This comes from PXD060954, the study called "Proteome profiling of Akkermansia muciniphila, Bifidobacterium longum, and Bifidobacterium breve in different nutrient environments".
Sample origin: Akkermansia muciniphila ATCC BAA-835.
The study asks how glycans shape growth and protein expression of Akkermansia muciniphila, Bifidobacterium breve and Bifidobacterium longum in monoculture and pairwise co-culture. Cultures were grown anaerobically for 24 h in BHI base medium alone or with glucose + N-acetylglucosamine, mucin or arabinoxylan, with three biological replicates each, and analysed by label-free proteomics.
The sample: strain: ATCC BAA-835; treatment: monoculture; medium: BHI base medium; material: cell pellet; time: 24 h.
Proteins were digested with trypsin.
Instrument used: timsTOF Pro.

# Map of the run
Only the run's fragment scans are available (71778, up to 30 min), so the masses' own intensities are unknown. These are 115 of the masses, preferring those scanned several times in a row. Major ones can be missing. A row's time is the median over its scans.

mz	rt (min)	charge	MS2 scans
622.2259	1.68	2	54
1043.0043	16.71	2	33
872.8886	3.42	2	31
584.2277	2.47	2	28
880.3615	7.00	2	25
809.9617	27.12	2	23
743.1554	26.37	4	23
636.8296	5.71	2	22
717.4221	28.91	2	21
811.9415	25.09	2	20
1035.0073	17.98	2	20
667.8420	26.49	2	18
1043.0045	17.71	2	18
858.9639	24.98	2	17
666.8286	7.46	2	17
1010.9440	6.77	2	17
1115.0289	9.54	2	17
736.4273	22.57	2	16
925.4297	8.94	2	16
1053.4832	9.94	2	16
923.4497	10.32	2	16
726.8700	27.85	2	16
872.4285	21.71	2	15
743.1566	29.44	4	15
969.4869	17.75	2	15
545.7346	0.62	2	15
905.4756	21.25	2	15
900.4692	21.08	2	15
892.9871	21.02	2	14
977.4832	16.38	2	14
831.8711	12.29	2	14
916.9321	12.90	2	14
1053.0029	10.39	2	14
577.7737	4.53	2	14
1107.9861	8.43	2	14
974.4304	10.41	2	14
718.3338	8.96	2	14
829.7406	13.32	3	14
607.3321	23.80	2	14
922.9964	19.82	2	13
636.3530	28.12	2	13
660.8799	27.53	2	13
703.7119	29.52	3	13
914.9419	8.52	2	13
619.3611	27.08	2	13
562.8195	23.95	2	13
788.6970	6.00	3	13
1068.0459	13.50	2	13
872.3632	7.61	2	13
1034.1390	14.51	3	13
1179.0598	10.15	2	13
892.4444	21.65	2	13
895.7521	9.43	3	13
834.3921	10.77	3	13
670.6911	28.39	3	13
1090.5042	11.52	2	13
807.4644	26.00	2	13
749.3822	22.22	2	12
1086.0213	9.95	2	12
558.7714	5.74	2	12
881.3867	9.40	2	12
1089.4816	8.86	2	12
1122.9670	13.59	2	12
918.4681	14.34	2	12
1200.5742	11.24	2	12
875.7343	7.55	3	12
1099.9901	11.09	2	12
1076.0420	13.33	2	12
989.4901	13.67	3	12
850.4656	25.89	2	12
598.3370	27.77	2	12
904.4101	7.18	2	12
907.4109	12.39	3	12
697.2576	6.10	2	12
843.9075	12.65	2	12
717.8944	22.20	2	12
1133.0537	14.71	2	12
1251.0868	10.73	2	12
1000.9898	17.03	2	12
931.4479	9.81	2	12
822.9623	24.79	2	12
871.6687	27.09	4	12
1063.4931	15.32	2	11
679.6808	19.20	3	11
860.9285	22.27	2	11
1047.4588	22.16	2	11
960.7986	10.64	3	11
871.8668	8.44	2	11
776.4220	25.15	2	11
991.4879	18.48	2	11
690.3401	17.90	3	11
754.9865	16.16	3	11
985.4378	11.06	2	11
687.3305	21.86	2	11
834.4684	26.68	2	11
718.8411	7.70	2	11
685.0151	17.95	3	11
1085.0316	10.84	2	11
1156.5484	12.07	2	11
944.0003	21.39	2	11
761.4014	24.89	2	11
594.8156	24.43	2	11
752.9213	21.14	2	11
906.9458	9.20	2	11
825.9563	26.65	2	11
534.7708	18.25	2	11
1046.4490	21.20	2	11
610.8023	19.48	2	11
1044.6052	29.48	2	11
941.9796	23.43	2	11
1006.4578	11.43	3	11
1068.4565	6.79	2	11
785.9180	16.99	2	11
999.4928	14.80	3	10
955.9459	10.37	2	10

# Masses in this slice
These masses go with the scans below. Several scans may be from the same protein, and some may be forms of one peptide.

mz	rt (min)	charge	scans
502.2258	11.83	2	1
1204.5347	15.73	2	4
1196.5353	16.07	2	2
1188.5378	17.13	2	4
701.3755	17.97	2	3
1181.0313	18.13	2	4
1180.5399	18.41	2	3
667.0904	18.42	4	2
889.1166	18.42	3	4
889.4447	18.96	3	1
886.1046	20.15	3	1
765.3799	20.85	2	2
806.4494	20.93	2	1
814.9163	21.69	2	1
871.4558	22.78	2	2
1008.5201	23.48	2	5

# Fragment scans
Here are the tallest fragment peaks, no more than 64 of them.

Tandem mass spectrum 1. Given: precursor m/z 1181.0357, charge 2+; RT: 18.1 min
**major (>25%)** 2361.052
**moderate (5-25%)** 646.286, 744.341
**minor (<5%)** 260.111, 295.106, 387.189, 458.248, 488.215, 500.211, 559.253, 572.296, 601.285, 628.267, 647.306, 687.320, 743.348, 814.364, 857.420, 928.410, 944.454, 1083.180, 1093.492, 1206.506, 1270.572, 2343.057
Ion assignments:
y(3) 458.248
y(4) 572.296
y(5) 687.320
y(6) 744.341
y(7) 857.420
y(8) 944.454
y(11) 1270.572
b(2) 260.111
b(4) 488.215
b(5) 559.253
b(6) 646.286
b(7) 743.348
b(8) 814.364
b(9) 928.410
b(11) 1206.506
b(6)-H2O 628.267
prec 2361.052
int. IDAS 387.189
Assignment: MQIDASPANYDPNSIGN[Deamidated]NWPR, probability 85%; alternatively MQIDASPANYDPNSIGNN[Deamidated]WPR, probability 5%

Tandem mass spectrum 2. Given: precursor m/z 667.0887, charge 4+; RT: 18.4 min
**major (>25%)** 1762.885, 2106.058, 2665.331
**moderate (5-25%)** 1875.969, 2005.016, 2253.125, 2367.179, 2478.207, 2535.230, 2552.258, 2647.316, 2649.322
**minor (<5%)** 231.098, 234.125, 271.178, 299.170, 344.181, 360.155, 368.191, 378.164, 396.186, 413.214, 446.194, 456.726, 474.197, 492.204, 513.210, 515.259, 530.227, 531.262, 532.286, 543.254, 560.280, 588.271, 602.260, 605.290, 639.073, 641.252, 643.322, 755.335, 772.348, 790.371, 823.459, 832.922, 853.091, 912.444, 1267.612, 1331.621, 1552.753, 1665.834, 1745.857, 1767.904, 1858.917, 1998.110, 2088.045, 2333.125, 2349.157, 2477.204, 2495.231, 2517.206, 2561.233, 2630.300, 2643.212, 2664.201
Ion assignments:
y(4) 531.262
y(7) 912.444
y(7)^2 456.726
y(12) 1552.753
y(13) 1665.834
y(14) 1762.885
y(15) 1875.969
y(16) 2005.016
y(17) 2106.058
y(18) 2253.125
y(19) 2367.179
y(21) 2495.231
y(22) 2552.258
b(4) 299.170
b(5) 413.214
b(6) 560.280
b(8) 790.371
y(14)-NH3 1745.857
y(17)-H2O 2088.045
y(19)-H2O 2349.157
y(21)-H2O 2477.204
y(21)-NH3 2478.207
y(22)-NH3 2535.230
y(22)-H2O^2 1267.612
b(5)-NH3 396.186
b(6)-NH3 543.254
b(7)-H2O 643.322
a(4) 271.178
a(6) 532.286
prec 2665.331
int. TE 231.098
int. TEI 344.181
int. FTE-H2O 360.155
int. FTE 378.164
int. NFTE 492.204
Assignment: LGGANFTEIPINRPIC[Carbamidomethyl]PFHNNQR, probability 99%

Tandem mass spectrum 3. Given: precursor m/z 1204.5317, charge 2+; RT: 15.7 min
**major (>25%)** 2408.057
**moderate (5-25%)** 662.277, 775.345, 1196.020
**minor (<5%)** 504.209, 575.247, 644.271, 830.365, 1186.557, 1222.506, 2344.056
Ion assignments:
y(6) 775.345
y(10) 1186.557
b(4) 504.209
b(5) 575.247
b(6) 662.277
b(8) 830.365
b(11) 1222.506
b(6)-H2O 644.271
prec-NH3^2 1196.020
prec 2408.057
Assignment: M[Oxidation]QIDASPANYDPNSIGNNW[Dioxidation]PR, probability 35%

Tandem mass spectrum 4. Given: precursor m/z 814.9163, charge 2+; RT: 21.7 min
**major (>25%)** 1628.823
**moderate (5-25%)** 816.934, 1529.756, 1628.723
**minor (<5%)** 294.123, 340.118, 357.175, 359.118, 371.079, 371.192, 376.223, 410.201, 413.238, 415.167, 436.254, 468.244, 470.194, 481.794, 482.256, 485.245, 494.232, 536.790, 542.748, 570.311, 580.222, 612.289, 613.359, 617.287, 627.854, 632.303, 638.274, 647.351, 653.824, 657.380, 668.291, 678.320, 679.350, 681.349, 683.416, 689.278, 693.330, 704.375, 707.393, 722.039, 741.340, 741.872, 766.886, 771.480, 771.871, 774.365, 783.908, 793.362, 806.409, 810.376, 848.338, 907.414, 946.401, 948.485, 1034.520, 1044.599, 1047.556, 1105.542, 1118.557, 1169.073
Ion assignments: nothing assigned
Assignment: no reliable match

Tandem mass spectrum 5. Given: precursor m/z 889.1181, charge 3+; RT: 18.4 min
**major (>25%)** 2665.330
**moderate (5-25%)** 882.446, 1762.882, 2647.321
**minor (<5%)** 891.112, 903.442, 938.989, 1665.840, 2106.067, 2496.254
Same neutral mass as scan 2, at another charge and at about the same time. Recurring here: scan 2's y(13), y(14) and y(17).
Ion assignments:
y(13) 1665.840
y(14) 1762.882
y(17) 2106.067
b(9) 903.442
prec 2665.330
Assignment: LGGANFTEIPINRPIC[Carbamidomethyl]PFHNNQR, probability 60%

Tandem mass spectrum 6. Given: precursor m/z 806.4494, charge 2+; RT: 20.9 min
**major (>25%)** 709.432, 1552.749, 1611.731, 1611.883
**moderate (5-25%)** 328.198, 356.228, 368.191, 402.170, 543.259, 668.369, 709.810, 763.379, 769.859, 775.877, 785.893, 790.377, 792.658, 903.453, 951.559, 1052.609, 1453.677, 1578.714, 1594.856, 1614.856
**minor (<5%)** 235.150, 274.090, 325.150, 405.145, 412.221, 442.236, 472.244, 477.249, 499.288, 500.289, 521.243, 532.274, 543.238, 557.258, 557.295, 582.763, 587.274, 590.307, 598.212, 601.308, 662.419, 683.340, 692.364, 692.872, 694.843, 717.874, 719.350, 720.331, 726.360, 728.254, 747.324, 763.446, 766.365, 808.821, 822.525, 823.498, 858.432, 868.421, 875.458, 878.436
Compared with scan 2, the neutral mass is about 1053.44 Da lighter. Shared peaks include scan 2's b(8). Moved by the same mass: that scan's y(14) to 709.432 (y(6) here), y(15) to 822.525 (y(7) here), y(16) to 951.559 (y(8) here), y(17) to 1052.609 (y(9) here).
Ion assignments:
y(6) 709.432
y(7) 822.525
y(8) 951.559
y(9) 1052.609
y(12)^2 692.872
b(8) 790.377
b(9) 903.453
b(13)^2 692.364
b(6)-NH3 543.259
a(9) 875.458
prec 1611.883
Assignment: LGGANFTEIPINRPI, probability 70%

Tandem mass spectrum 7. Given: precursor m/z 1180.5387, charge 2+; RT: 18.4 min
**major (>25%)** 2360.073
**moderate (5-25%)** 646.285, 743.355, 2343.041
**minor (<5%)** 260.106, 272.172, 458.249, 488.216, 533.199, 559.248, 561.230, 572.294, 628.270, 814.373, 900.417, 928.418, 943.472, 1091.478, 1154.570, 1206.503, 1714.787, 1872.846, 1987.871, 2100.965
Compared with scan 1, the neutral mass is about 0.99 Da lighter. Shared peaks include scan 1's b(4), b(5), b(6), b(8), b(9), b(11), y(3) and y(4). Moved by the same mass: scan 1's y(6) to 743.355, y(8) to 943.472.
Ion assignments:
y(2) 272.172
y(3) 458.249
y(4) 572.294
y(6) 743.355
y(8) 943.472
y(10) 1154.570
y(15) 1714.787
y(17) 1872.846
y(18) 1987.871
y(19) 2100.965
b(2) 260.106
b(4) 488.216
b(5) 559.248
b(6) 646.285
b(8) 814.373
b(9) 928.418
b(10) 1091.478
b(11) 1206.503
b(6)-H2O 628.270
a(9) 900.417
prec 2360.073
int. PANYD 561.230
Assignment: MQIDASPANYDPNSIGNNWPR, probability 99%

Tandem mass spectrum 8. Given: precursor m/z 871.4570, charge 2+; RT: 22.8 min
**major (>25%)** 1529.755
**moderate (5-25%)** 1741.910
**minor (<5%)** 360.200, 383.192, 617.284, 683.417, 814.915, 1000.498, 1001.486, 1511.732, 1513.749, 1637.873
Ion assignments:
y(3) 360.200
y(6) 683.417
y(9) 1000.498
y(14) 1529.755
y(15)^2 814.915
y(14)-H2O 1511.732
prec 1741.910
int. PGID 383.192
Assignment: IVPGIDFSDDPLLQGR, probability 90%

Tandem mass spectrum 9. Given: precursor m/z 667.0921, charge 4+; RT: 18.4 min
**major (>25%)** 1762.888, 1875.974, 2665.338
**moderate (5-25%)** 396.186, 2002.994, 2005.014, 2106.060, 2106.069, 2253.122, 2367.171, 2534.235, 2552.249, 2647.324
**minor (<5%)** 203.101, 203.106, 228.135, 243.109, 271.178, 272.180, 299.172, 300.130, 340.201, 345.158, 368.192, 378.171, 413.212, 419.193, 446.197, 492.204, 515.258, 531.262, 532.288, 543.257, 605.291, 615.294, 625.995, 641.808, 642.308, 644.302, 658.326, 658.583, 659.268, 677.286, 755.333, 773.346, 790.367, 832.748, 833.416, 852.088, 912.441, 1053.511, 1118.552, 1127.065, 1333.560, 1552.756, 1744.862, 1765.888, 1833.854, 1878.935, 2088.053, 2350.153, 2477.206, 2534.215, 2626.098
Same precursor as scan 2 and at about the same time. The peaks in common include that scan's y(12), y(14), y(15), y(16), y(17), y(18), y(19) and y(22).
Ion assignments:
y(4) 531.262
y(7) 912.441
y(10)^2 641.808
y(12) 1552.756
y(13)^2 833.416
y(14) 1762.888
y(15) 1875.974
y(15)^3 625.995
y(16) 2005.014
y(17) 2106.069
y(18) 2253.122
y(18)^2 1127.065
y(19) 2367.171
y(22) 2552.249
b(3) 228.135
b(4) 299.172
b(5) 413.212
b(8) 790.367
y(17)-H2O 2088.053
y(18)-NH3^2 1118.552
y(19)-NH3 2350.153
y(21)-H2O 2477.206
y(22)-H2O 2534.235
b(5)-NH3 396.186
b(6)-NH3 543.257
b(7)-NH3 644.302
b(8)-NH3 773.346
a(4) 271.178
prec 2665.338
int. NQ 243.109
int. GGAN 300.130
int. NFTE 492.204
int. PIC[Carbamidomethyl]PF 615.294
y(10)^2 isotope 642.308
Assignment: LGGANFTEIPINRPIC[Carbamidomethyl]PFHNNQR, probability 99%

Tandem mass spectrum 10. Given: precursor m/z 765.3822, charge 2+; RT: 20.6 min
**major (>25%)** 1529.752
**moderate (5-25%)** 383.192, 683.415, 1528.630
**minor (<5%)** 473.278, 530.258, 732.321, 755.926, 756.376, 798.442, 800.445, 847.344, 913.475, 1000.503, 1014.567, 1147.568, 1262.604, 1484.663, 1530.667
Ion assignments:
y(4) 473.278
y(6) 683.415
y(7) 798.442
y(8) 913.475
y(9) 1000.503
y(10) 1147.568
y(11) 1262.604
b(4) 383.192
b(5) 530.258
b(7) 732.321
b(8) 847.344
prec-H2O^2 756.376
prec 1529.752
Assignment: PGIDFSDDPLLQGR, probability 99%

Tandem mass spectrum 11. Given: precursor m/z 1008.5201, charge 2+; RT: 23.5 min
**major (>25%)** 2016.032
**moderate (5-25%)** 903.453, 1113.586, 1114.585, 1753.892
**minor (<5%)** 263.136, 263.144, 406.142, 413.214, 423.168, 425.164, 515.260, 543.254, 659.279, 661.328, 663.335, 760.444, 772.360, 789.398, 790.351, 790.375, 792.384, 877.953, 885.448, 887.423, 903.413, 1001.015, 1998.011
Compared with scan 2, the neutral mass is about 649.30 Da lighter. Recurring here: scan 2's b(5) and b(8). Shifted by that mass: that scan's y(7) to 263.136 (y(2) here).
Ion assignments:
y(2) 263.136
y(3) 423.168
y(6) 789.398
b(5) 413.214
b(7) 661.328
b(8) 790.375
b(9) 903.453
b(11) 1113.586
b(16) 1753.892
b(6)-NH3 543.254
b(8)-H2O 772.360
b(9)-H2O 885.448
prec 2016.032
b(11) isotope 1114.585
Assignment: LGGANFTEIPINRPIC[Carbamidomethyl]PF, probability 90%

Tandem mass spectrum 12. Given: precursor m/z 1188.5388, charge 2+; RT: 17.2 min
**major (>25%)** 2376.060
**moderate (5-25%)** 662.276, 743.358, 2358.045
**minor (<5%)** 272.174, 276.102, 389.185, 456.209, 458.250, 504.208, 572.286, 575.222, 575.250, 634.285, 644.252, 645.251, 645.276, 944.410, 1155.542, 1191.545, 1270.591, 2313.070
Against scan 7, the neutral mass is about 16.00 Da heavier. Recurring here: scan 7's y(2), y(3), y(4) and y(6). Moved by the same mass: that scan's b(2) to 276.102, b(4) to 504.208, b(5) to 575.250, b(6) to 662.276, b(9) to 944.410.
Ion assignments:
y(2) 272.174
y(3) 458.250
y(4) 572.286
y(6) 743.358
b(2) 276.102
b(3) 389.185
b(4) 504.208
b(5) 575.250
b(6) 662.276
b(9) 944.410
b(6)-NH3 645.251
a(6) 634.285
prec 2376.060
Assignment: M[Oxidation]QIDASPANYDPNSIGNNWPR, probability 99%

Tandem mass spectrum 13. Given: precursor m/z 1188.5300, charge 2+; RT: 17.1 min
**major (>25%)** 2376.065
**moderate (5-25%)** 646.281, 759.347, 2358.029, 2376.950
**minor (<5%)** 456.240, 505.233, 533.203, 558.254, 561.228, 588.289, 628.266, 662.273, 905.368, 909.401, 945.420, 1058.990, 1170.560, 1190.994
Ion assignments:
y(4) 588.289
y(6) 759.347
y(10) 1170.560
y(16)^2 909.401
y(19)^2 1058.990
b(6) 646.281
b(6)-H2O 628.266
prec 2376.065
Assignment: MQIDASPANYDPNSIGNNW[Oxidation]PR, probability 35%

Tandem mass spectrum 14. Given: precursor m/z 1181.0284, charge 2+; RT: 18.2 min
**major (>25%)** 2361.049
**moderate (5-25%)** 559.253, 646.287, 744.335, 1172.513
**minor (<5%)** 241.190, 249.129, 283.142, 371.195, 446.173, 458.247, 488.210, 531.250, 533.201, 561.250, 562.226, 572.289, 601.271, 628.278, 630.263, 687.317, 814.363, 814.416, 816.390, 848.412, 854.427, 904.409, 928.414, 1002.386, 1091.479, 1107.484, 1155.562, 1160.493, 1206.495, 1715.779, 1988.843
The same precursor as scan 1 and at about the same time. The peaks in common include that scan's b(6), b(8), b(9), b(11), y(3), y(4), y(5) and y(6).
Ion assignments:
y(3) 458.247
y(4) 572.289
y(5) 687.317
y(6) 744.335
y(10) 1155.562
y(15) 1715.779
y(18) 1988.843
b(4) 488.210
b(5) 559.253
b(6) 646.287
b(8) 814.363
b(9) 928.414
b(10) 1091.479
b(11) 1206.495
b(6)-H2O 628.278
prec-NH3^2 1172.513
prec 2361.049
Assignment: MQIDASPANYDPNSIGN[Deamidated]NWPR, probability 95%

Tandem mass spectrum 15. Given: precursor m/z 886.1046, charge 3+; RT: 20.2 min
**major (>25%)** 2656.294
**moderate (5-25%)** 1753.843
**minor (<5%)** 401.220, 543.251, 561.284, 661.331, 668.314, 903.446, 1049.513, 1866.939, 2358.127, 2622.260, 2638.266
Ion assignments:
y(5) 668.314
y(14) 1753.843
y(15) 1866.939
y(19) 2358.127
b(7) 661.331
b(9) 903.446
b(6)-NH3 543.251
prec 2656.294
Assignment: LGGANFTEIPINRPIC[Trioxidation]PFHNNQR, probability 35%

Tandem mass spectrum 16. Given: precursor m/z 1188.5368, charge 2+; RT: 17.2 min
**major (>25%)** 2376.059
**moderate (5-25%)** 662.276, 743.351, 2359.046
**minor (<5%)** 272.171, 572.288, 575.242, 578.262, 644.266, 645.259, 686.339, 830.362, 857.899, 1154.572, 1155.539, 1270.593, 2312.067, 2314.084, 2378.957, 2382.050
Same precursor as scan 12 and at about the same time. Shared peaks include scan 12's b(5), b(6), y(2), y(4) and y(6).
Ion assignments:
y(2) 272.171
y(4) 572.288
y(5) 686.339
y(6) 743.351
y(10) 1154.572
y(15)^2 857.899
b(5) 575.242
b(6) 662.276
b(8) 830.362
b(6)-H2O 644.266
b(6)-NH3 645.259
prec 2376.059
Assignment: M[Oxidation]QIDASPANYDPNSIGNNWPR, probability 90%

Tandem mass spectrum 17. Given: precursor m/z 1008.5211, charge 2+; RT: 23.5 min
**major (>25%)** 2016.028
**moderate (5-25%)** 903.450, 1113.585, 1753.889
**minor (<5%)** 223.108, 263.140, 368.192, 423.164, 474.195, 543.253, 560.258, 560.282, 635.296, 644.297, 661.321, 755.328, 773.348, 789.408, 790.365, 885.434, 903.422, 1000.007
Same precursor as scan 11 and at about the same time. Shared peaks include scan 11's b(7), b(8), b(9), b(11), b(16), y(2), y(3) and y(6).
Ion assignments:
y(2) 263.140
y(3) 423.164
y(6) 789.408
b(6) 560.282
b(7) 661.321
b(8) 790.365
b(9) 903.450
b(11) 1113.585
b(16) 1753.889
b(6)-NH3 543.253
b(7)-NH3 644.297
b(8)-NH3 773.348
b(9)-H2O 885.434
prec-NH3^2 1000.007
prec 2016.028
Assignment: LGGANFTEIPINRPIC[Carbamidomethyl]PF, probability 90%

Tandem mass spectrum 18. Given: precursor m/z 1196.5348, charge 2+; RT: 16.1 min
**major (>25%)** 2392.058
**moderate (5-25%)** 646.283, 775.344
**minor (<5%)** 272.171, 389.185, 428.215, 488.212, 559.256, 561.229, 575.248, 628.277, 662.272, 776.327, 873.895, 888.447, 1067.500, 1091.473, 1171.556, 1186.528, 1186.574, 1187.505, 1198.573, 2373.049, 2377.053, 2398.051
Ion assignments:
y(2) 272.171
y(6) 775.344
y(7) 888.447
y(10) 1186.574
y(15)^2 873.895
b(4) 488.212
b(5) 559.256
b(6) 646.283
b(10) 1091.473
b(6)-H2O 628.277
prec 2392.058
Assignment: MQIDASPANYDPNSIGNNW[Dioxidation]PR, probability 35%

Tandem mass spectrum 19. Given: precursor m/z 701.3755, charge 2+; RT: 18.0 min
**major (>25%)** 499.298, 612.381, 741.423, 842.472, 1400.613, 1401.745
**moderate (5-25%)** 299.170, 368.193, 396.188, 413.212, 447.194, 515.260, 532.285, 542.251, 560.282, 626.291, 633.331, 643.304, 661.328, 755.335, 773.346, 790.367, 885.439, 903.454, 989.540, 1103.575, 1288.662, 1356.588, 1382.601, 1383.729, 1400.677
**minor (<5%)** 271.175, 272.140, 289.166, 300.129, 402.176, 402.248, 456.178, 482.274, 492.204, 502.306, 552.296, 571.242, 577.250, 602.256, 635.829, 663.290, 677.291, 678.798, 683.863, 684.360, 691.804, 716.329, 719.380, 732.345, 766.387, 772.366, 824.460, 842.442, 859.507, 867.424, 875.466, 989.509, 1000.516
Relative to scan 11, this peptide measures about 614.29 Da lighter. Shared peaks include that scan's b(5), b(7), b(8) and b(9).
Ion assignments:
y(2) 289.166
y(3) 402.248
y(4) 499.298
y(5) 612.381
y(6) 741.423
y(7) 842.472
y(8) 989.540
y(9) 1103.575
y(9)^2 552.296
y(12) 1288.662
b(4) 299.170
b(5) 413.212
b(6) 560.282
b(7) 661.328
b(8) 790.367
b(9) 903.454
b(10) 1000.516
y(4)-NH3 482.274
y(7)-H2O 824.460
y(12)-H2O^2 635.829
b(5)-NH3 396.188
b(8)-H2O 772.366
b(8)-NH3 773.346
b(9)-H2O 885.439
a(4) 271.175
a(6) 532.285
a(7) 633.331
a(9) 875.466
prec 1401.745
int. GGAN 300.129
int. NFTE 492.204
Assignment: LGGANFTEIPINR, probability 99%

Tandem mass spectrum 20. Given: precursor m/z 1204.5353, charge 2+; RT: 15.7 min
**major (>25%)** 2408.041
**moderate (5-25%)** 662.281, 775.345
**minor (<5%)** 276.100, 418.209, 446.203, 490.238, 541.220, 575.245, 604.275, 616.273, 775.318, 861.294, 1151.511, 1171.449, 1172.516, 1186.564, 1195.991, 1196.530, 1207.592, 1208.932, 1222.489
Ion assignments:
y(3) 490.238
y(4) 604.275
y(6) 775.345
y(10) 1186.564
b(2) 276.100
b(5) 575.245
b(6) 662.281
b(11) 1222.489
prec 2408.041
Assignment: M[Oxidation]QIDASPANYDPNSIGNNW[Dioxidation]PR, probability 40%

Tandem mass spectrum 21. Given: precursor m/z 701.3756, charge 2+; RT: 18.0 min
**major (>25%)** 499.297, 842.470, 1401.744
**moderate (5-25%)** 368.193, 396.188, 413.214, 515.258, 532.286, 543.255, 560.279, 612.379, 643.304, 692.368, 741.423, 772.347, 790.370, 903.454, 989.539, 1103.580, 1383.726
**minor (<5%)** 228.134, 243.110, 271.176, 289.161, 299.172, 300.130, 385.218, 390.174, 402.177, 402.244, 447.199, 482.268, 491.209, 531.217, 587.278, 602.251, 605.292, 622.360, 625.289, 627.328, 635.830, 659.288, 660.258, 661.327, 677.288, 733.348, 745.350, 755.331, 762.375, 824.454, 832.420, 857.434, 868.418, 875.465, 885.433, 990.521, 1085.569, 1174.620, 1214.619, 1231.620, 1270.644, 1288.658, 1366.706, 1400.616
Same precursor as scan 19 and at about the same time. The peaks in common include scan 19's y(3), y(4), y(5), y(6), y(7), y(8), y(9) and y(12).
Ion assignments:
y(2) 289.161
y(3) 402.244
y(4) 499.297
y(5) 612.379
y(6) 741.423
y(7) 842.470
y(8) 989.539
y(9) 1103.580
y(10) 1174.620
y(12) 1288.658
b(3) 228.134
b(4) 299.172
b(5) 413.214
b(6) 560.279
b(7) 661.327
b(8) 790.370
b(9) 903.454
y(3)-NH3 385.218
y(4)-NH3 482.268
y(7)-H2O 824.454
y(9)-H2O 1085.569
y(11)-NH3 1214.619
y(12)-H2O 1270.644
y(12)-H2O^2 635.830
b(5)-NH3 396.188
b(6)-NH3 543.255
a(4) 271.176
a(6) 532.286
a(8) 762.375
a(9) 875.465
prec-H2O^2 692.368
prec 1401.744
int. GAN 243.110
int. GGAN 300.130
int. GANF 390.174
Assignment: LGGANFTEIPINR, probability 99%

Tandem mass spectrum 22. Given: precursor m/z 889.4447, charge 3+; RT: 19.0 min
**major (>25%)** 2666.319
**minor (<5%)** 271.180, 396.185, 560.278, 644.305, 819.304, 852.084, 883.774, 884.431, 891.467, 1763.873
Ion assignments:
y(14) 1763.873
b(6) 560.278
b(5)-NH3 396.185
b(7)-NH3 644.305
prec-NH3^3 883.774
prec 2666.319
Assignment: LGGANFTEIPINRPIC[Carbamidomethyl]PFHN[Deamidated]NQR, probability 20%; alternatively LGGANFTEIPINRPIC[Carbamidomethyl]PFHNN[Deamidated]QR, probability 15%; alternatively LGGANFTEIPIN[Deamidated]RPIC[Carbamidomethyl]PFHNNQR, probability 15%

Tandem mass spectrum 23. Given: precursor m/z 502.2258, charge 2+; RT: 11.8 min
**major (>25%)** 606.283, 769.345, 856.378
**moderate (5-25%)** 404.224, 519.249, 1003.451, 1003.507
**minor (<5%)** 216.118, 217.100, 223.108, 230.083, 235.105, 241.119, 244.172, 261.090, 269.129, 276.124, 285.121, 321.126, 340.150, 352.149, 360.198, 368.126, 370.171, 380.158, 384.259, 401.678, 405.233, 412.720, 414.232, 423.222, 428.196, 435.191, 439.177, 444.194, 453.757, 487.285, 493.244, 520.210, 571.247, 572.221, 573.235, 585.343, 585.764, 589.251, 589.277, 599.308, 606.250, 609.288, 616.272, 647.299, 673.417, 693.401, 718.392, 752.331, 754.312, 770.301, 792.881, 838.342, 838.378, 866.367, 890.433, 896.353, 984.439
Ion assignments:
y(3) 404.224
y(4) 519.249
y(5) 606.283
y(6) 769.345
y(7) 856.378
b(2) 235.105
y(5)-NH3 589.251
b(2)-H2O 217.100
b(3)-H2O 380.158
a(3) 370.171
prec 1003.451
Assignment: FSYSDTQR, probability 99%

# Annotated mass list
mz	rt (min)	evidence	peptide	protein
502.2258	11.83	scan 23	FSYSDTQR	Catalase (B2UPA8)
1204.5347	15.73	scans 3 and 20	M[Oxidation]QIDASPANYDPNSIGNNW[Dioxidation]PR (only a guess)	Catalase (B2UPA8), if the peptide is right
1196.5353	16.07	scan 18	MQIDASPANYDPNSIGNNW[Dioxidation]PR (only a guess)	Catalase (B2UPA8), if the peptide is right
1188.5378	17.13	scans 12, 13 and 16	M[Oxidation]QIDASPANYDPNSIGNNWPR	Catalase (B2UPA8)
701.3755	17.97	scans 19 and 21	LGGANFTEIPINR	Catalase (B2UPA8)
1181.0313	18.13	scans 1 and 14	MQIDASPANYDPNSIGN[Deamidated]NWPR	Catalase (B2UPA8)
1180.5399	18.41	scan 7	MQIDASPANYDPNSIGNNWPR	Catalase (B2UPA8)
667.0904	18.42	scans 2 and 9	LGGANFTEIPINRPIC[Carbamidomethyl]PFHNNQR	Catalase (B2UPA8)
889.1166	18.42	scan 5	LGGANFTEIPINRPIC[Carbamidomethyl]PFHNNQR (uncertain)	Catalase (B2UPA8), if the peptide is right
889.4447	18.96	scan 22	LGGANFTEIPINRPIC[Carbamidomethyl]PFHN[Deamidated]NQR (only a guess)	Catalase (B2UPA8), if the peptide is right
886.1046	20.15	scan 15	LGGANFTEIPINRPIC[Trioxidation]PFHNNQR (only a guess)	Catalase (B2UPA8), if the peptide is right
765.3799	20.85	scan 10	PGIDFSDDPLLQGR	Catalase (B2UPA8)
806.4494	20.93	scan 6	LGGANFTEIPINRPI (uncertain)	Catalase (B2UPA8), if the peptide is right
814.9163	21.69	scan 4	unassigned	-
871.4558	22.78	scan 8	IVPGIDFSDDPLLQGR	Catalase (B2UPA8)
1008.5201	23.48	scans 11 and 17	LGGANFTEIPINRPIC[Carbamidomethyl]PF	Catalase (B2UPA8)

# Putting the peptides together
- Scans 1, 2, 7, 8, 9, 10, 11, 12, 14, 16, 17, 19, 21 and 23: 7 peptides of Catalase (Amuc_2070, B2UPA8). These scans cover residues 394-409, 411-418, 421-443 and 449-469 of its 751 residues. Scans 3, 5, 6, 13, 15, 18, 20 and 22 may belong here too.